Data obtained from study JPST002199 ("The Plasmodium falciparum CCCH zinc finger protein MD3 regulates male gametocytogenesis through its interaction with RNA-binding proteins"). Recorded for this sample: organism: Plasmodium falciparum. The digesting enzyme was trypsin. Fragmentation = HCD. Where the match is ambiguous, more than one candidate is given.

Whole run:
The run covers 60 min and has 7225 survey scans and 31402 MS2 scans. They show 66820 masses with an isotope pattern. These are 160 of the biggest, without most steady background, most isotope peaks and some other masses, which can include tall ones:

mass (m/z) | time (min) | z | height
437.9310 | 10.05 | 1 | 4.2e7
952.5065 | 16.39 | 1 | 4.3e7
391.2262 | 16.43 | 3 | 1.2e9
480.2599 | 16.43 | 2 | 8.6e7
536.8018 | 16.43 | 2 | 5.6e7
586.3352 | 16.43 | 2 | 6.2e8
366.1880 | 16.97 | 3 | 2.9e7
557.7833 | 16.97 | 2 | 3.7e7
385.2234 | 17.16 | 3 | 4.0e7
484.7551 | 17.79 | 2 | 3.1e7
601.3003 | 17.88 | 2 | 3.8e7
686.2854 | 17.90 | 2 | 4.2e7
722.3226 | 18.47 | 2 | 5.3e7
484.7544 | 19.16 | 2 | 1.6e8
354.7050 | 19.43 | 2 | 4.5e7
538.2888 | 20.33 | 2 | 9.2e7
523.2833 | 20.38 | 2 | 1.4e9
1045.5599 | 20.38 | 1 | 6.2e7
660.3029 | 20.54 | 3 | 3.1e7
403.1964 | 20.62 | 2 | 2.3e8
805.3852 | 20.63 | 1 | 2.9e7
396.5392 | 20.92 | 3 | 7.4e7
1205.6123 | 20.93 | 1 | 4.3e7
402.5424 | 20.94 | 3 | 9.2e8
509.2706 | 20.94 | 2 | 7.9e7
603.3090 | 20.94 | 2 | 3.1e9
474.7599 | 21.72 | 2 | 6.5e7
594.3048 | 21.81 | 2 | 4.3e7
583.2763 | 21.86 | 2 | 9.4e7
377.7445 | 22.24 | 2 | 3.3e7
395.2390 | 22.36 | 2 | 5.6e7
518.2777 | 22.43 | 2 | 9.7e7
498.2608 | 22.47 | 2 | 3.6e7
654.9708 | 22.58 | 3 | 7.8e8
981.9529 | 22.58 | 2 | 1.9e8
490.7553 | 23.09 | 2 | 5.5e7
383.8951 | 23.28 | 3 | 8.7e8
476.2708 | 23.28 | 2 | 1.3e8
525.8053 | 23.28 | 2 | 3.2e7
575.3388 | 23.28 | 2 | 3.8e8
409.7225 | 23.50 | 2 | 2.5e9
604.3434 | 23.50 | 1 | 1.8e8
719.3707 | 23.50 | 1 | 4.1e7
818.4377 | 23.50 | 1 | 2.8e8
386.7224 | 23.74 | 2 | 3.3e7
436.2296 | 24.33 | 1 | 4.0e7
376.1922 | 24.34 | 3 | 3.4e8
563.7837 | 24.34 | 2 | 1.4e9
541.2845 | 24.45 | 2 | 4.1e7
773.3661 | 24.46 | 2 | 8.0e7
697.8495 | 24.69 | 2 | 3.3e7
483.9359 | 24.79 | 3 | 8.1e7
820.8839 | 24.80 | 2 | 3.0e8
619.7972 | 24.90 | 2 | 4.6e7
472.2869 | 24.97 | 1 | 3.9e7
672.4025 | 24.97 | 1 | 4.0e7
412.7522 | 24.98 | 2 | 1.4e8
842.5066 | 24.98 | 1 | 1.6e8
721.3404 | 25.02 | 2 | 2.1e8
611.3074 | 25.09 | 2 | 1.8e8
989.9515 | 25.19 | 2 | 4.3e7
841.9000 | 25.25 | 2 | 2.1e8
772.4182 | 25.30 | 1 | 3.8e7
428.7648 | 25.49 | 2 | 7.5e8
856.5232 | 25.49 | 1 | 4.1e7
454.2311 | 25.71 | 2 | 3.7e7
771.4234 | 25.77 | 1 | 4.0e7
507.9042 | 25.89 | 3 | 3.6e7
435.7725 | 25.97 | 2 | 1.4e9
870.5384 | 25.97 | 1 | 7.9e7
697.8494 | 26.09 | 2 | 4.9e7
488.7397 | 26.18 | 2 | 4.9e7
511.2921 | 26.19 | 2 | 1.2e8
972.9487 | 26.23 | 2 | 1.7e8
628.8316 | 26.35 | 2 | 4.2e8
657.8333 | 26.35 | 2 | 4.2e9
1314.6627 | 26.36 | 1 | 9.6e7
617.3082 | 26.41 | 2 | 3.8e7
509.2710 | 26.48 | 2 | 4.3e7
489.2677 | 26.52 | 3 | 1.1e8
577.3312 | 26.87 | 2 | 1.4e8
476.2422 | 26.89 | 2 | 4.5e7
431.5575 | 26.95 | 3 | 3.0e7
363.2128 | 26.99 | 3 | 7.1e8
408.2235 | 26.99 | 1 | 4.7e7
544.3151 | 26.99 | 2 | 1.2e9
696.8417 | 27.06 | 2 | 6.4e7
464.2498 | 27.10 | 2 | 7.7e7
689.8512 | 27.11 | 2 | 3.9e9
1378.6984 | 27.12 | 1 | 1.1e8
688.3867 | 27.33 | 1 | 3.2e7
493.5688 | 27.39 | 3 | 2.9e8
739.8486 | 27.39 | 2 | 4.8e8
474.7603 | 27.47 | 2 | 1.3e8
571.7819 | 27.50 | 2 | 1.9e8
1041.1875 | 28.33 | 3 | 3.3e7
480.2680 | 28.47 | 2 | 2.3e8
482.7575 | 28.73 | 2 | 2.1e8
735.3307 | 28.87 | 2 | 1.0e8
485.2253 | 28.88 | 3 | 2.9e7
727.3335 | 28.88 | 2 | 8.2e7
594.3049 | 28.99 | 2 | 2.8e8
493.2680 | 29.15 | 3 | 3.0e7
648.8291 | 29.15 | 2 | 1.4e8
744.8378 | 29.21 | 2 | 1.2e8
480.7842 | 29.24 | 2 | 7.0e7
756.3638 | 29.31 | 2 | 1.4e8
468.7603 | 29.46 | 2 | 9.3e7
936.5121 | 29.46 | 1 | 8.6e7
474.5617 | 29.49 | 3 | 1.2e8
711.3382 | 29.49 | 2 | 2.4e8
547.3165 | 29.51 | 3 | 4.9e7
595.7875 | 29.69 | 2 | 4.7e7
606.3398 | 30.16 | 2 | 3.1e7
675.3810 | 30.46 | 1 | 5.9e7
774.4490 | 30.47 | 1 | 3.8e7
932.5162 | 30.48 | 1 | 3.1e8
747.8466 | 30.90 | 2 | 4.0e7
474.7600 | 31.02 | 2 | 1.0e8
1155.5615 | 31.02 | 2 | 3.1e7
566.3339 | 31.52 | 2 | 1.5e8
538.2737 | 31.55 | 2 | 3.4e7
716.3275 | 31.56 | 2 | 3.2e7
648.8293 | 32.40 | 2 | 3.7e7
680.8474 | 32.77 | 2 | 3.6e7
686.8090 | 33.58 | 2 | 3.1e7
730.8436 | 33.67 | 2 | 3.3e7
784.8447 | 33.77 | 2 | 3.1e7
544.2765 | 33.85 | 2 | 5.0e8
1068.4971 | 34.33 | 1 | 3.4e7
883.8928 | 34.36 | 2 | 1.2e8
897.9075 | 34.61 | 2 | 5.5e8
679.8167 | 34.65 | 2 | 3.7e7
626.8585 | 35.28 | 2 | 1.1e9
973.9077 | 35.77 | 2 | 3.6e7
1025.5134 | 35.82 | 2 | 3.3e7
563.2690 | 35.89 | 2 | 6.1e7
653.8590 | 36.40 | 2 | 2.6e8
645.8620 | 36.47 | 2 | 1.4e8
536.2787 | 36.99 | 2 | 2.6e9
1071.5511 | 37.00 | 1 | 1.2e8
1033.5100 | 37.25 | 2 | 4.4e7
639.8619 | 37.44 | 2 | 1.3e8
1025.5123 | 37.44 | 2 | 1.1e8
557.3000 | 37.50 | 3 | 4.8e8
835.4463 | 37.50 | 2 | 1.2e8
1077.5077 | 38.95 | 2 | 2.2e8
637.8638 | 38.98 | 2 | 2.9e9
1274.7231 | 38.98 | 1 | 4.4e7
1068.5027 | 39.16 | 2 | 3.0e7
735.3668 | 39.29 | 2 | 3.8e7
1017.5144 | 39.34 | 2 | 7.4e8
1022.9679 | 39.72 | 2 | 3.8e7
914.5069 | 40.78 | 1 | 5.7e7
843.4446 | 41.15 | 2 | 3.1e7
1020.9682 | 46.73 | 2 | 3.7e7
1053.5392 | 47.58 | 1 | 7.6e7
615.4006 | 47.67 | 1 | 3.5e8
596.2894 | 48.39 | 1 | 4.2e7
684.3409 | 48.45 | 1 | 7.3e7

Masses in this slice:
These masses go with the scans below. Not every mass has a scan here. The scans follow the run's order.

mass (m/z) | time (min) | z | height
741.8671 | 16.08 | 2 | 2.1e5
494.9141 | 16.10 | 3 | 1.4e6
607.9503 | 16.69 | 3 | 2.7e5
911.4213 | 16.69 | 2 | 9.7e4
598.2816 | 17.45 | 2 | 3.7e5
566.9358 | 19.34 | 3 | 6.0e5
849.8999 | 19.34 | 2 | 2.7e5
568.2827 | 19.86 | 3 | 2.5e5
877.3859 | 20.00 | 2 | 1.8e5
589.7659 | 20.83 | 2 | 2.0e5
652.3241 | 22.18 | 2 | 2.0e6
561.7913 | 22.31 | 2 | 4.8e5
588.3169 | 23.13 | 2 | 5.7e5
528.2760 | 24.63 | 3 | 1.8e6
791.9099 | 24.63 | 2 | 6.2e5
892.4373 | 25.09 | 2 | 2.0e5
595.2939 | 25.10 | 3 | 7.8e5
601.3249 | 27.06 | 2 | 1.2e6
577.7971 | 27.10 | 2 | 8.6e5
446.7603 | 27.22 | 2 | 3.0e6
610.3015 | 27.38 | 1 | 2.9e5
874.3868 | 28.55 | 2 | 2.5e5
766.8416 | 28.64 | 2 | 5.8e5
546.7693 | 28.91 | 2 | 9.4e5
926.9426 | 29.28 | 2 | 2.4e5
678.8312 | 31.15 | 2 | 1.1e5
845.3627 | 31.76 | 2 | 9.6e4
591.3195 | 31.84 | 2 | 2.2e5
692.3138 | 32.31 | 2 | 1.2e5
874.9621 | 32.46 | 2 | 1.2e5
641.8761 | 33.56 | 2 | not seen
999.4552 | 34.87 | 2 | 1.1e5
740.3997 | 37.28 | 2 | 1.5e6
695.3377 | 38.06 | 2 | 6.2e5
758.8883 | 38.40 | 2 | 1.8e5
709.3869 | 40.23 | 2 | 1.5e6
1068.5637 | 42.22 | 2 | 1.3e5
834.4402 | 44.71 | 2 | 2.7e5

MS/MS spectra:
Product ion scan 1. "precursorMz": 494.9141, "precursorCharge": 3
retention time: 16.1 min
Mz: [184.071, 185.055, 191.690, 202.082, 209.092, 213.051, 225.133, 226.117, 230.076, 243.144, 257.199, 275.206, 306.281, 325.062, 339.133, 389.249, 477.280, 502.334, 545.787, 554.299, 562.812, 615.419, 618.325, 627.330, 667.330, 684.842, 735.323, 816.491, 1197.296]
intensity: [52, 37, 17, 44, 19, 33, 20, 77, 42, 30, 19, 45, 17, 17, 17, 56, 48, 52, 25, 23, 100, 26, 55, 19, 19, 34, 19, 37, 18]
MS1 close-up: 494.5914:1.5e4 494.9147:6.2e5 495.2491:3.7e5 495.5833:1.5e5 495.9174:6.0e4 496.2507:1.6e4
Assigned peaks:
y2 +KK 275.206
y3 +N 389.249
y4 +L 502.334
y5 +L 615.419
y7 +SN 816.491
y8 2+ +H 477.280
y10 2+ +GN 562.812
y11 2+ +E 627.330
y12 2+ +D 684.842
b2 +ND 230.076
y10-NH3 2+ 554.299
y11-H2O 2+ 618.325
b2-NH3 213.051
a2 202.082
int NK 243.144
Sequence: NDEGNHSNLLNKK [secure, 99%]

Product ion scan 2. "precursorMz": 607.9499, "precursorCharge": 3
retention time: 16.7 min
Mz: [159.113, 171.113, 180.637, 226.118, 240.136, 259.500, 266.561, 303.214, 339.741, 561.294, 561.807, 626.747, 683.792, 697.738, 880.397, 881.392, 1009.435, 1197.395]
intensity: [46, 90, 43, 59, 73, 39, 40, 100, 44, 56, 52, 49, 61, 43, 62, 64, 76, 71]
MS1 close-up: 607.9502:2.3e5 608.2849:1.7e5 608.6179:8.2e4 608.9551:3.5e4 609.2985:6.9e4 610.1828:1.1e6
Assigned peaks:
y2 +KR 303.214
y7 880.397
y8 +E 1009.435
y11 2+ +NNE 683.792
b2 +LG 171.113
b3-H2O 240.136
Sequence: LGSVVNNEENTC[Carbamidomethyl]SDKR [probable, 90%]

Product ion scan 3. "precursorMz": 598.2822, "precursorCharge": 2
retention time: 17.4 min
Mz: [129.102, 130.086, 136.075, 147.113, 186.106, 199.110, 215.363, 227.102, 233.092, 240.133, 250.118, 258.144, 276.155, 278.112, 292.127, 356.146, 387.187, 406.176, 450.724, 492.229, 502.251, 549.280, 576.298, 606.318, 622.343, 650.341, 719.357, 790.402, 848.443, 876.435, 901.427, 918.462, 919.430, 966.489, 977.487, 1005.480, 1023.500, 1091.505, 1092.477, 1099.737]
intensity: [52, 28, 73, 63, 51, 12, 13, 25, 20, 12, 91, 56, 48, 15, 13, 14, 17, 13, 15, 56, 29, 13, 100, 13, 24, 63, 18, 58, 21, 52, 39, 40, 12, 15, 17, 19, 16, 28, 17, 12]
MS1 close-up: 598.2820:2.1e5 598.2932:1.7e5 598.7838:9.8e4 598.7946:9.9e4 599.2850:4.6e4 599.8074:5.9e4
Assigned peaks:
y1 +K 147.113
y2 +E 276.155
y4 +SE 492.229
y6 +NI 719.357
y7 +A 790.402
y8 +Q 918.462
b2 +NY 278.112
b3 +Q 406.176
y1-H2O 129.102
y1-NH3 130.086
y2-H2O 258.144
y3-H2O 387.187
y8-NH3 901.427
y8-H2O 2+ 450.724
a2 250.118
int YQ 292.127
imm(Y) 136.075
Sequence: NYQANISEEK [secure, 99%]

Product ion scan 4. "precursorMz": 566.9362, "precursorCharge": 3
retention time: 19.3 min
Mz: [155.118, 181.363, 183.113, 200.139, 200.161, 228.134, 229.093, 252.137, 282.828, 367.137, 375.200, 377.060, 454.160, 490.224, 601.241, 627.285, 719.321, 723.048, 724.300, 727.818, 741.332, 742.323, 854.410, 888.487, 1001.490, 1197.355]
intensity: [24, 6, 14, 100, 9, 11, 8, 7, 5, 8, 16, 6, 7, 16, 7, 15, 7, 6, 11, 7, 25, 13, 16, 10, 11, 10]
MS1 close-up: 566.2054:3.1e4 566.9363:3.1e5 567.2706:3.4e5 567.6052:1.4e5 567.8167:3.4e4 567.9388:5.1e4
Assigned peaks:
y3 +NNK 375.200
y4 +D 490.224
y5 +H 627.285
y6 +N 741.332
y7 +I 854.410
y8 +F 1001.490
b2 +NI 228.134
y6-NH3 724.300
y12-NH3 2+ 727.818
a2 200.139
int NN 229.093
int NHD 367.137
Sequence: NIQNNNFINHDNNK [secure, 99%]

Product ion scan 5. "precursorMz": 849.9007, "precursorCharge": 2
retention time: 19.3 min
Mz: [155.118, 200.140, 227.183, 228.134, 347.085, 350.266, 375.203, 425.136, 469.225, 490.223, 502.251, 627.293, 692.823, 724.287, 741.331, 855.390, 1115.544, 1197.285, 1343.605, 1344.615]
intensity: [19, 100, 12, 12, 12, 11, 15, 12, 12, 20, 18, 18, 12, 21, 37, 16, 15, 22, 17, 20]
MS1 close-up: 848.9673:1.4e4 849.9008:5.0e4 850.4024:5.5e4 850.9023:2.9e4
The same neutral mass as scan 4, in a different charge state and at about the same time. Shared peaks include that scan's b2, y3, y4, y5 and y6.
Assigned peaks:
y3 +NNK 375.203
y4 +D 490.223
y5 +H 627.293
y6 +N 741.331
y9 +NFI 1115.544
y11 +NN 1343.605
b2 +NI 228.134
y6-NH3 724.287
a2 200.140
y11 M+1 1344.615
Sequence: NIQNNNFINHDNNK [secure, 99%]

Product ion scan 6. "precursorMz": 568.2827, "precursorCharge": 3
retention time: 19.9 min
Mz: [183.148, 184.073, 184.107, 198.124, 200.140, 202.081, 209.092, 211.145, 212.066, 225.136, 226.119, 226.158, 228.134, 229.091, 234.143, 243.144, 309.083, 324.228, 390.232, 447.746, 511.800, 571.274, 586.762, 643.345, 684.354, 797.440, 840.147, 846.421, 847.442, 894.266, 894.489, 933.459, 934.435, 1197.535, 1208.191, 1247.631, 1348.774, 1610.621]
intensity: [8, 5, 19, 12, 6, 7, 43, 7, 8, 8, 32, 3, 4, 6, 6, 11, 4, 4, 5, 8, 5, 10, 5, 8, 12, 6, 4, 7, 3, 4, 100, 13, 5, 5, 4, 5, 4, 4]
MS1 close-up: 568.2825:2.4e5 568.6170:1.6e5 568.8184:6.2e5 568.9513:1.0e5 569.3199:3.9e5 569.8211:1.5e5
Assigned peaks: nothing assigned
Sequence: unknown

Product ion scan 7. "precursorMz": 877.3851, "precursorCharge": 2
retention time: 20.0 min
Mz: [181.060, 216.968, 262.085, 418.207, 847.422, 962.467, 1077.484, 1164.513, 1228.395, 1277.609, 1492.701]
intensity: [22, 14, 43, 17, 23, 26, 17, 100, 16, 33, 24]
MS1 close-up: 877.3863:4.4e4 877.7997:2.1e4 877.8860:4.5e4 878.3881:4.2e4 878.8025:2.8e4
Assigned peaks:
y3 +NER 418.207
y7 847.422
y8 +D 962.467
y9 +D 1077.484
y10 +S 1164.513
y11 +I 1277.609
y13 +NT 1492.701
b2 +NM[Oxidation] 262.085
Sequence: NM[Oxidation]NTISDDTNTINER [secure, 99%]

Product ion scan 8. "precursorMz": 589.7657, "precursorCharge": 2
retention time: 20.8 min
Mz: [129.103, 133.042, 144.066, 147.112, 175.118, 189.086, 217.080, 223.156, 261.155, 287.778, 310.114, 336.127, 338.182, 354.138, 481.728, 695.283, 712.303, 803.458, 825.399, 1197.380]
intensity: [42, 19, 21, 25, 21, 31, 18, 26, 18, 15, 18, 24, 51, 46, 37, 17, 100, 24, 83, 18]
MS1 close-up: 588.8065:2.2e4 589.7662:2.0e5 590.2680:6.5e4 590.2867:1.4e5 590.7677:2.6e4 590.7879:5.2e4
Assigned peaks:
y1 +R 175.118
y2 +Y 338.182
y6 825.399
y7 2+ +H 481.728
b2 +DT 217.080
b3 +H 354.138
b6 +INM 712.303
b3-H2O 336.127
b6-NH3 695.283
a2 189.086
Sequence: DTHINMEYR [secure, 99%]

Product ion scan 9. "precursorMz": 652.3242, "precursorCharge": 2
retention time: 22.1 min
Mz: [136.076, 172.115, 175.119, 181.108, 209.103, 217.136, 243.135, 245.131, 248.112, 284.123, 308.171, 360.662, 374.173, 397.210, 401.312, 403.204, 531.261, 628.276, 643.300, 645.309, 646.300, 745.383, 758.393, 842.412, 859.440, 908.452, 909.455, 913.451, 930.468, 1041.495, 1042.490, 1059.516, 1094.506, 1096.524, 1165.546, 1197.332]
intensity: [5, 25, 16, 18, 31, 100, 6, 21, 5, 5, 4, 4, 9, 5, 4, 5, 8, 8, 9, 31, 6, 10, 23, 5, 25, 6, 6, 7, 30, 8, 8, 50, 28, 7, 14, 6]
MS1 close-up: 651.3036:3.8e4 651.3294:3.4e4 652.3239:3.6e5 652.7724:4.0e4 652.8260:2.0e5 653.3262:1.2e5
Assigned peaks:
y1 +R 175.119
y3 +NN 403.204
y4 +Q 531.261
y5 +N 645.309
y6 +L 758.393
y7 +T 859.440
y8 +A 930.468
y9 +E 1059.516
b2 +MI 245.131
b3 +E 374.173
y5-NH3 628.276
y7-NH3 842.412
y8-NH3 913.451
y9-H2O 1041.495
y9-NH3 1042.490
a2 217.136
int IE 243.135
Sequence: MIEATLNQNNR [secure, 99%]

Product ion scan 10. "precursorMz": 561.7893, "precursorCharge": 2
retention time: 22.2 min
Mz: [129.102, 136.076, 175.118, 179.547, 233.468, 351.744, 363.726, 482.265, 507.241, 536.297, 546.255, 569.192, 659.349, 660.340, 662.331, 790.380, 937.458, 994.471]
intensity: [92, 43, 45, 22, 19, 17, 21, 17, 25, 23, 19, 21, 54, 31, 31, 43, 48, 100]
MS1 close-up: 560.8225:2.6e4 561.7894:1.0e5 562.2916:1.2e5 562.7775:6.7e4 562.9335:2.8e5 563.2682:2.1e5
Assigned peaks:
y1 +R 175.118
y4 +EQN 546.255
y5 +L 659.349
y6 +M 790.380
y7 +F 937.458
y8 +G 994.471
Sequence: KGFMLEQNR [secure, 99%]

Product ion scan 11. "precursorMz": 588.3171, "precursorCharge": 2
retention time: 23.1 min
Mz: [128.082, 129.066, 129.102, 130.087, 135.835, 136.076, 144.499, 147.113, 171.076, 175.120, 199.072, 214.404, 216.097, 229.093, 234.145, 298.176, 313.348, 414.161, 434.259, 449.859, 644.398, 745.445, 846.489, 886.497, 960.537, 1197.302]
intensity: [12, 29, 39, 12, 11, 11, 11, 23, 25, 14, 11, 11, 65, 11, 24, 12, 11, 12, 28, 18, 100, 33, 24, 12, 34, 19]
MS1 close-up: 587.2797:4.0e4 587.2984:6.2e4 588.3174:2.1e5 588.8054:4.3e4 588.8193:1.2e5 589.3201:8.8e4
Assigned peaks:
y1 +K 147.113
y2 +S 234.145
y4 +SL 434.259
y6 +PI 644.398
y7 +T 745.445
y8 +T 846.489
y9 +N 960.537
b2 +TN 216.097
y1-H2O 129.102
y1-NH3 130.087
b2-NH3 199.072
b4-NH3 414.161
int NN 229.093
int PIS 298.176
Sequence: TNNTTPISLSK [secure, 99%]

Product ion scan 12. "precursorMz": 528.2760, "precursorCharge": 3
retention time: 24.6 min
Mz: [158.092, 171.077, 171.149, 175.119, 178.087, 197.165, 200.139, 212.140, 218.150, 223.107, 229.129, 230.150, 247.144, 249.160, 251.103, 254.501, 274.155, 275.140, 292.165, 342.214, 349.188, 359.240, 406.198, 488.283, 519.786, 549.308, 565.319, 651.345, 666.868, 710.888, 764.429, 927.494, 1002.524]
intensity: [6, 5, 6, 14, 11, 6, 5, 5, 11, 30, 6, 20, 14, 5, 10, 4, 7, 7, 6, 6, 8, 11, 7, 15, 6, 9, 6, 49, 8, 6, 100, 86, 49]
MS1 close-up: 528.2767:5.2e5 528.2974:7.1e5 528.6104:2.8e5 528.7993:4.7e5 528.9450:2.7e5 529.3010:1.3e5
Assigned peaks:
y2 +AK 218.150
y3 +M 349.188
y5 +SL 549.308
y9 1002.524
y12 2+ +TTK 666.868
b2 +YS 251.103
y2-H2O 200.139
a2 223.107
Sequence: YSTTKPLNESLMAK [probable, 90%]

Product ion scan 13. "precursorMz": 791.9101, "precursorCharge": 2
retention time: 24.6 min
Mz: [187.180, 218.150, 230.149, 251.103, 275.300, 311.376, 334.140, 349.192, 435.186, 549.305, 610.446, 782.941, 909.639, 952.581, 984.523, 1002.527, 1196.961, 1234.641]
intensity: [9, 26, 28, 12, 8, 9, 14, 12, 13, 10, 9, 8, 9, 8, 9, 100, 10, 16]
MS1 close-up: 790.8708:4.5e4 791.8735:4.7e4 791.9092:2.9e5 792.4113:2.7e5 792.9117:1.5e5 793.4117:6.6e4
Same neutral mass as scan 12, in a different charge state and at about the same time. Recurring here: that scan's b2, y2, y3, y5 and y9.
Assigned peaks:
y2 +AK 218.150
y3 +M 349.192
y5 +SL 549.305
y9 1002.527
b2 +YS 251.103
b11 1234.641
y9-H2O 984.523
b3-H2O 334.140
b4-H2O 435.186
int TK 230.149
Sequence: YSTTKPLNESLMAK [probable, 90%]

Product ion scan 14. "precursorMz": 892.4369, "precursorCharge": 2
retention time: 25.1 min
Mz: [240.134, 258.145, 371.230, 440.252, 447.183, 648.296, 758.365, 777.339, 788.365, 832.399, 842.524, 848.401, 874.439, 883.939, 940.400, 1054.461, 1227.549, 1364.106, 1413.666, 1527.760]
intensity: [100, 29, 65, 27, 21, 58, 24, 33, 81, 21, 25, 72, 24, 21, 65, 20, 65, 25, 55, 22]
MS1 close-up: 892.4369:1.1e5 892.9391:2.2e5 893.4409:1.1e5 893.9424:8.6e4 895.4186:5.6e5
Assigned peaks:
y6 648.296
y7 +E 777.339
y8 +Y 940.400
y11 +SSI 1227.549
b2 +EK 258.145
b3 +L 371.230
b2-H2O 240.134
b4-H2O 440.252
Sequence: EKLSVSSIYEGSNNEK [probable, 90%]

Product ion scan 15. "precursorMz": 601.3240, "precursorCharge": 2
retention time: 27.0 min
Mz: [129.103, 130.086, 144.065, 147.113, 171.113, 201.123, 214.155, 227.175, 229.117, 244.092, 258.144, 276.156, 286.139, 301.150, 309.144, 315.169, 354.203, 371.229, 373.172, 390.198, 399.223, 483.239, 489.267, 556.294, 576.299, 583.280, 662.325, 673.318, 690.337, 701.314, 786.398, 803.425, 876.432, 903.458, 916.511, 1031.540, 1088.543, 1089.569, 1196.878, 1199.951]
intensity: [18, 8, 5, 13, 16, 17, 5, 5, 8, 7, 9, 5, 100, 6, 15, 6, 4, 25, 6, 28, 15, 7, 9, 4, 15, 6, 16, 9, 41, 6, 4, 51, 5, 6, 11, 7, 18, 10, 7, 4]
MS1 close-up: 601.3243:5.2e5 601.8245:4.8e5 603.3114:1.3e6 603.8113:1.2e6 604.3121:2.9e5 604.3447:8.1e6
Assigned peaks:
y1 +K 147.113
y2 +E 276.156
y3 +N 390.198
y4 +V 489.267
y5 +S 576.299
y6 +N 690.337
y7 +I 803.425
y8 +I 916.511
y9 +D 1031.540
b2 +LG 171.113
b3 +D 286.139
b4 +I 399.223
y1-H2O 129.103
y1-NH3 130.086
y3-NH3 373.172
y6-NH3 673.318
y7-NH3 786.398
a3 258.144
a4 371.229
int DI-CO 201.123
int II 227.175
int DI 229.117
int NE 244.092
int NSV 301.150
int INS 315.169
Sequence: LGDIINSVNEK [secure, 99%]

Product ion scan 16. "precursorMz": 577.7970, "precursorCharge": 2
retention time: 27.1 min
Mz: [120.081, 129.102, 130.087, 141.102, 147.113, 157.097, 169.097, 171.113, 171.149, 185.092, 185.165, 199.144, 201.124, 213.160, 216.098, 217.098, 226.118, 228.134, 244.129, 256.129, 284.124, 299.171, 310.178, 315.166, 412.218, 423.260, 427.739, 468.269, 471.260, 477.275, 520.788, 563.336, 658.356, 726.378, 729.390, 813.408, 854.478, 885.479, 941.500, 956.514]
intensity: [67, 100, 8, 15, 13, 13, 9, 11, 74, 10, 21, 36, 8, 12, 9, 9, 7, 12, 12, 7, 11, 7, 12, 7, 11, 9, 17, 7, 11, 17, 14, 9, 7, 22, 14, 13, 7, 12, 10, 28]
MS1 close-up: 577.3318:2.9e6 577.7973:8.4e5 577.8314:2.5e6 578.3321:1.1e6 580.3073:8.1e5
Assigned peaks:
y1 +K 147.113
y2 +Y 310.178
y3 +L 423.260
y1-H2O 129.102
y1-NH3 130.087
imm(F) 120.081
Sequence: FNENNILYK [probable, 90%]

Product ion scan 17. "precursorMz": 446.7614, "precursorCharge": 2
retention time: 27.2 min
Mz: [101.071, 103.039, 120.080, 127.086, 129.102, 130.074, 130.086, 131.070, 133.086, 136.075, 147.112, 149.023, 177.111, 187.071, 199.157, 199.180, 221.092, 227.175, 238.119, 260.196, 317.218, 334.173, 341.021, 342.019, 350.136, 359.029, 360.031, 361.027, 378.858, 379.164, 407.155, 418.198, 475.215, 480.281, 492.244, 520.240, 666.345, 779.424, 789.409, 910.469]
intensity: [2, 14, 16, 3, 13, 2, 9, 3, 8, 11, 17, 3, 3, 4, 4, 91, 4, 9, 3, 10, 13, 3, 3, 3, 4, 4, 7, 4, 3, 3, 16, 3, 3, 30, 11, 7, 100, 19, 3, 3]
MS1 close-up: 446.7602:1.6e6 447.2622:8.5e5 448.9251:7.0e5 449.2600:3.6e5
Assigned peaks:
y1 +K 147.112
y2 +L 260.196
y3 +G 317.218
y4 +Y 480.281
y6 +GE 666.345
y7 +I 779.424
b2 +LI 227.175
y1-H2O 129.102
y1-NH3 130.086
a2 199.180
int GE 187.071
int YG 221.092
int YGL 334.173
int GEY 350.136
int GEYG 407.155
imm(Y) 136.075
Sequence: LIGEYGLK [secure, 99%]

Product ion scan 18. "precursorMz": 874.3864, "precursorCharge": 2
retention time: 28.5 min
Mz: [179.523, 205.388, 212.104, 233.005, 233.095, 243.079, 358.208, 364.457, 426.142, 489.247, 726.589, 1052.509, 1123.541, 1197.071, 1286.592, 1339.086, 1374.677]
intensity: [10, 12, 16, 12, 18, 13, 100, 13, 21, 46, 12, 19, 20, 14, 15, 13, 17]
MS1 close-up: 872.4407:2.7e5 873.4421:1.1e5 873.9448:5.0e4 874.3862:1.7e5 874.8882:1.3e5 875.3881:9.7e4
Assigned peaks:
y3 +PNK 358.208
y4 +M 489.247
y9 1052.509
y10 +A 1123.541
y11 +Y 1286.592
b2-H2O 243.079
a2 233.095
Sequence: EMNSYAEGTYIMPNK [probable, 90%]

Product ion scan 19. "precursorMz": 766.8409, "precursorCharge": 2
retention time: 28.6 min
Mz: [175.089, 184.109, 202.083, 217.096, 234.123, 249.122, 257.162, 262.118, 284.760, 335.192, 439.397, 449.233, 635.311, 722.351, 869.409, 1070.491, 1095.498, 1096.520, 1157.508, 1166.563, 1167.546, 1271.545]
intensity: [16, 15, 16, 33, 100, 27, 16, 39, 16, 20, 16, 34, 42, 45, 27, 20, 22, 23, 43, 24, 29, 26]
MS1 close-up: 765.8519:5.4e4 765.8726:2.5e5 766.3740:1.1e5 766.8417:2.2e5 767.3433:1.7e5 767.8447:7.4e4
Assigned peaks:
y3 +STK 335.192
y4 +N 449.233
y5 +W 635.311
y6 +S 722.351
y7 +F 869.409
y9 +SN 1070.491
y10 +S 1157.508
y11 +N 1271.545
b2 +NF 262.118
a2 234.123
int NS 202.083
Sequence: NFNSSNFSWNSTK [secure, 99%]

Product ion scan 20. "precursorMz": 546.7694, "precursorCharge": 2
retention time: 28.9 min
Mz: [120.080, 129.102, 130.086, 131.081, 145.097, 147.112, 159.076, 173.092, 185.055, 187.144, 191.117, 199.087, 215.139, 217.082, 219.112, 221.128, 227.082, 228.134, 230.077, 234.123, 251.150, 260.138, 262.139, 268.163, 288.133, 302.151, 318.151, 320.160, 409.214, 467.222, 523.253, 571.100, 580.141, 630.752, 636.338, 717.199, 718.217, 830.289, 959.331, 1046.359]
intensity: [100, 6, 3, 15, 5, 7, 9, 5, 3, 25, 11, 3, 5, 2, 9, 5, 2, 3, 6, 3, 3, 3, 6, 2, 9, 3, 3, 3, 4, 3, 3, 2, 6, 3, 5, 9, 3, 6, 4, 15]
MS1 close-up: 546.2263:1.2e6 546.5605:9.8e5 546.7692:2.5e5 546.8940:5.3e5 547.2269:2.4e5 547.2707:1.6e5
Assigned peaks:
y1 +K 147.112
y2 +D 262.139
y3 +F 409.214
y4 +N 523.253
y5 +I 636.338
b2 +DN 230.077
y1-H2O 129.102
y1-NH3 130.086
int NI 228.134
imm(F) 120.080
Sequence: DNNIINFDK [secure, 99%]

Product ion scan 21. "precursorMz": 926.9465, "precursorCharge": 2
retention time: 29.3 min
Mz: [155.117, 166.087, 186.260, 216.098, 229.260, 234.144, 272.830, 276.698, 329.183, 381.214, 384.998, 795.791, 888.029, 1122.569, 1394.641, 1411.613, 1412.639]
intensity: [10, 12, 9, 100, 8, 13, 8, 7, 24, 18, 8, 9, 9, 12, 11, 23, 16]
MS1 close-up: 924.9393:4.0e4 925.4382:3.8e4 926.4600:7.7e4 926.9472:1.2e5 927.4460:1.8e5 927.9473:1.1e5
Assigned peaks:
y2 +SK 234.144
y3 +F 381.214
y12 1411.613
b2 +SQ 216.098
b3 +I 329.183
Sequence: SQIINENNMNNTVFSK [probable, 90%]

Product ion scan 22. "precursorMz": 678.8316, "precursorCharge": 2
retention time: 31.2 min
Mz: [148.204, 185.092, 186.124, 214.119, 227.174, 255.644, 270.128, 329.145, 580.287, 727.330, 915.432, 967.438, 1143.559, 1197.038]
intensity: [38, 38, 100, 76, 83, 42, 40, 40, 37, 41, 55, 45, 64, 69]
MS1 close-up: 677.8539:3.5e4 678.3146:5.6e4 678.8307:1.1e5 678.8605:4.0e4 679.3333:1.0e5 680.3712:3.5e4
Assigned peaks:
y4 580.287
y7 +STF 915.432
y9 +DL 1143.559
b2 +NV 214.119
b3 +D 329.145
a2 186.124
Sequence: NVDLSTFYQNR [favoured, 80%]

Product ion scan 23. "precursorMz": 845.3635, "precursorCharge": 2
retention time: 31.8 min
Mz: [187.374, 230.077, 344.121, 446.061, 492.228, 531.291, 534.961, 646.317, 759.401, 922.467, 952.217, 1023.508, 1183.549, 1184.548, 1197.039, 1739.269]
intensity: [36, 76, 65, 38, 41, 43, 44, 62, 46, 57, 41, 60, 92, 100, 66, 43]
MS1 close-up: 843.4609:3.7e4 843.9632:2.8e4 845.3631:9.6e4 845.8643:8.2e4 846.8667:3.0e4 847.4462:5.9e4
Assigned peaks:
y4 531.291
y5 +D 646.317
y6 +L 759.401
y7 +Y 922.467
y8 +T 1023.508
y9 +C[Carbamidomethyl] 1183.549
b2 +DN 230.077
b3 +N 344.121
y9 M+1 1184.548
Sequence: DNNYC[Carbamidomethyl]TYLDEINR [secure, 99%]

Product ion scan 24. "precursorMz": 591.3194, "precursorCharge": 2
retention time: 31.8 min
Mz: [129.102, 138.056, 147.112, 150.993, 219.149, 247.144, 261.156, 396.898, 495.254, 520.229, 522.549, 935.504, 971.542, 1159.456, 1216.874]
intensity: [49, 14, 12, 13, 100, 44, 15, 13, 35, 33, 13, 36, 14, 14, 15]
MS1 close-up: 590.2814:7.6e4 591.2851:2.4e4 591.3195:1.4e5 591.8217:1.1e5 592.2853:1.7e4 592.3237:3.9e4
Assigned peaks:
y1 +K 147.112
y2 +N 261.156
y4 +SF 495.254
y8 935.504
b2 +FV 247.144
y1-H2O 129.102
a2 219.149
Sequence: FVVNNISFNK [probable, 90%]

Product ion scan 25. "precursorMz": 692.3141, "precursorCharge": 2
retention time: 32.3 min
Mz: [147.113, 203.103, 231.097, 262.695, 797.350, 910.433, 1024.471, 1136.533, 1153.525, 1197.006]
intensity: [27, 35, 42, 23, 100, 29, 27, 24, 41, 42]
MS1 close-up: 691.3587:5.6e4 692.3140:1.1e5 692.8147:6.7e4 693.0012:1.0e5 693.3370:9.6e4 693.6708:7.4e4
Assigned peaks:
y6 797.350
y7 +I 910.433
y8 +N 1024.471
y9 +E 1153.525
b2 +TE 231.097
a2 203.103
Sequence: TEENIFENMTR [probable, 90%]

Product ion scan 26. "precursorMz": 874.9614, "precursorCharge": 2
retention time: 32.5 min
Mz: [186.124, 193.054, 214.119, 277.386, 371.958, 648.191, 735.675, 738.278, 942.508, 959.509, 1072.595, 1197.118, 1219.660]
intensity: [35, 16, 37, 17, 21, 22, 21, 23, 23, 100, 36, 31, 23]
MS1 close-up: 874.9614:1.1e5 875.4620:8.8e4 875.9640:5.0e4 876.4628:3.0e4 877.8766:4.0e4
Assigned peaks:
y9 959.509
y10 +I 1072.595
y11 +F 1219.660
b2 +NV 214.119
y9-NH3 942.508
a2 186.124
Sequence: NVTSQFIPVSSNNTLK [probable, 90%]

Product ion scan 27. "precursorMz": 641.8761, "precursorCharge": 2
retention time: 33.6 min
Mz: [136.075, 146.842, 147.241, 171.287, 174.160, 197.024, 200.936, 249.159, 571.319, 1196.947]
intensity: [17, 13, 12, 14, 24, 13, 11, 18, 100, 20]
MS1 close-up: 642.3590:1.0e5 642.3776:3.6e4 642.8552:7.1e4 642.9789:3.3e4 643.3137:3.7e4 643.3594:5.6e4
Assigned peaks: nothing assigned
Sequence: no peptide assigned

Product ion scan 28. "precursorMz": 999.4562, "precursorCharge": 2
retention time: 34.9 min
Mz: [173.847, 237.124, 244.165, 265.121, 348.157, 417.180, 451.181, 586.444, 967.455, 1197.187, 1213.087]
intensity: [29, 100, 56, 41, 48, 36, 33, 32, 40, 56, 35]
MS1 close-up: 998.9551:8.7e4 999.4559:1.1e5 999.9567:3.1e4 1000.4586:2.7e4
Assigned peaks:
y2 +PK 244.165
y9 967.455
b2 +TY 265.121
b3-H2O 348.157
a2 237.124
int TYDA 451.181
Sequence: TYTYDALDSSDLSSSFPK with an M+1 precursor [uncertain, 60%]

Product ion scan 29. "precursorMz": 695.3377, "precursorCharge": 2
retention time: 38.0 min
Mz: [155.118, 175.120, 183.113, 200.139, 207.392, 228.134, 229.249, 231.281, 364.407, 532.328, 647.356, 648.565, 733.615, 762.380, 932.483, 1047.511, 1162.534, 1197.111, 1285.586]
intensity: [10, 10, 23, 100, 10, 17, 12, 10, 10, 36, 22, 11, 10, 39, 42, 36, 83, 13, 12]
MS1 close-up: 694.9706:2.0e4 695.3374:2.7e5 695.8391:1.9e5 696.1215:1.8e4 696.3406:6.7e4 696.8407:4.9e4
Assigned peaks:
y1 +R 175.120
y4 +IML 532.328
y5 +D 647.356
y6 +D 762.380
y8 +GI 932.483
y9 +D 1047.511
y10 +D 1162.534
b2 +NL 228.134
a2 200.139
Sequence: NLDDGIDDIMLR [secure, 99%]

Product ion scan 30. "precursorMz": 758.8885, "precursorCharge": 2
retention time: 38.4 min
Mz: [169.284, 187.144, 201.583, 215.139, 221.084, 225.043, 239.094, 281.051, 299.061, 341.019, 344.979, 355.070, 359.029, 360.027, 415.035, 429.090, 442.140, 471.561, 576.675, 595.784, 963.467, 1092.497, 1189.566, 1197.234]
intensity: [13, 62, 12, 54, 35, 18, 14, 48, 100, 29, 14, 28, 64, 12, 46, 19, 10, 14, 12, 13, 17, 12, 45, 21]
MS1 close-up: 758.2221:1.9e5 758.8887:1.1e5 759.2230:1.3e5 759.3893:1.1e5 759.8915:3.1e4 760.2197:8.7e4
Assigned peaks:
y8 963.467
y9 +E 1092.497
y10 +P 1189.566
b2 +TI 215.139
a2 187.144
Sequence: TIIPEFSNAYSFK [probable, 90%]

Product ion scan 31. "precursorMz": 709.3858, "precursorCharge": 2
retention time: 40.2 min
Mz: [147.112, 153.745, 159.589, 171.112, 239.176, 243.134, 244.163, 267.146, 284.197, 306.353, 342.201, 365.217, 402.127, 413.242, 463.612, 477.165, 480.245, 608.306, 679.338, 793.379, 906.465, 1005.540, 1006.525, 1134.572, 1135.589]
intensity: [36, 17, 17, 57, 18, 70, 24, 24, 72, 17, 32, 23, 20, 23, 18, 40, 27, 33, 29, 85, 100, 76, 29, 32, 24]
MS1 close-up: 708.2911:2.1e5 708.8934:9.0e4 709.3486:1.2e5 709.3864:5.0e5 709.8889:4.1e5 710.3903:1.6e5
Assigned peaks:
y1 +K 147.112
y3 +FA 365.217
y4 +D 480.245
y5 +Q 608.306
y6 +A 679.338
y7 +N 793.379
y8 +I 906.465
y9 +V 1005.540
y10 +E 1134.572
b2 +GL 171.112
b3 +L 284.197
b4 +E 413.242
int LE 243.134
int LEV 342.201
Sequence: GLLEVINAQDFAK [secure, 99%]

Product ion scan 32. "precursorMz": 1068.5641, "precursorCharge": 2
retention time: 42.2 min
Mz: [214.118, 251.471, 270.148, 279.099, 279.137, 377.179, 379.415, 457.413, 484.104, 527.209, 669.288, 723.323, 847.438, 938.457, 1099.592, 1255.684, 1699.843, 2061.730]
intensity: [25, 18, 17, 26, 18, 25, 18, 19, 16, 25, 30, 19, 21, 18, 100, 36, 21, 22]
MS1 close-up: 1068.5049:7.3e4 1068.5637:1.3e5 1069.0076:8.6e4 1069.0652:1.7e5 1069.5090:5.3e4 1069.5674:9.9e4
Assigned peaks:
y10 1099.592
y12 +GV 1255.684
b2 +VN 214.118
b3 +Y 377.179
b5 +YE 669.288
b8 +VLG 938.457
int PQDAD 527.209
Sequence: VNYYEVLGVPQDADLTVIK [probable, 90%]

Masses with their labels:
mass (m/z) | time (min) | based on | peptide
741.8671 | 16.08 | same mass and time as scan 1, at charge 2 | NDEGNHSNLLNKK
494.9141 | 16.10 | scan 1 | NDEGNHSNLLNKK
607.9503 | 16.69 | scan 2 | LGSVVNNEENTC[Carbamidomethyl]SDKR
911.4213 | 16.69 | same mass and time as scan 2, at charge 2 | LGSVVNNEENTC[Carbamidomethyl]SDKR
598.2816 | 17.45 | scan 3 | NYQANISEEK
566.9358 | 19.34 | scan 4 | NIQNNNFINHDNNK
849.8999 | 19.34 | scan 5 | NIQNNNFINHDNNK
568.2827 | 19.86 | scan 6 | no label
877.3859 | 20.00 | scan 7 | NM[Oxidation]NTISDDTNTINER
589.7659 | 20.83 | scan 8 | DTHINMEYR
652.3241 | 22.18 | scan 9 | MIEATLNQNNR
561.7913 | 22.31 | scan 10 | KGFMLEQNR
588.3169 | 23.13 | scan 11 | TNNTTPISLSK
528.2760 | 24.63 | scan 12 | YSTTKPLNESLMAK
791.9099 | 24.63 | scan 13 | YSTTKPLNESLMAK
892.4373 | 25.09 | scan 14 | EKLSVSSIYEGSNNEK
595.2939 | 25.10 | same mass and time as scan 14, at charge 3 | EKLSVSSIYEGSNNEK
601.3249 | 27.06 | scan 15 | LGDIINSVNEK
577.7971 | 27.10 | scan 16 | FNENNILYK
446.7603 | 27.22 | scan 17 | LIGEYGLK
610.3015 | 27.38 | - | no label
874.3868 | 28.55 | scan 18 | EMNSYAEGTYIMPNK
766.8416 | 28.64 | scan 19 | NFNSSNFSWNSTK
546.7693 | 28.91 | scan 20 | DNNIINFDK
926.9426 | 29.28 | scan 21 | SQIINENNMNNTVFSK
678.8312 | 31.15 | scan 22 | NVDLSTFYQNR (uncertain)
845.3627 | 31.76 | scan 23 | DNNYC[Carbamidomethyl]TYLDEINR
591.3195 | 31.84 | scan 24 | FVVNNISFNK
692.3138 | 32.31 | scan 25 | TEENIFENMTR
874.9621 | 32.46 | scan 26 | NVTSQFIPVSSNNTLK
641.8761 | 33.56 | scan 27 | no label
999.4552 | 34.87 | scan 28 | TYTYDALDSSDLSSSFPK with an M+1 precursor (uncertain)
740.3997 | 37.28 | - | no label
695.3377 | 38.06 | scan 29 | NLDDGIDDIMLR
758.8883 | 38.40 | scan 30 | TIIPEFSNAYSFK
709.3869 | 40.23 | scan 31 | GLLEVINAQDFAK
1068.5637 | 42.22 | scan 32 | VNYYEVLGVPQDADLTVIK
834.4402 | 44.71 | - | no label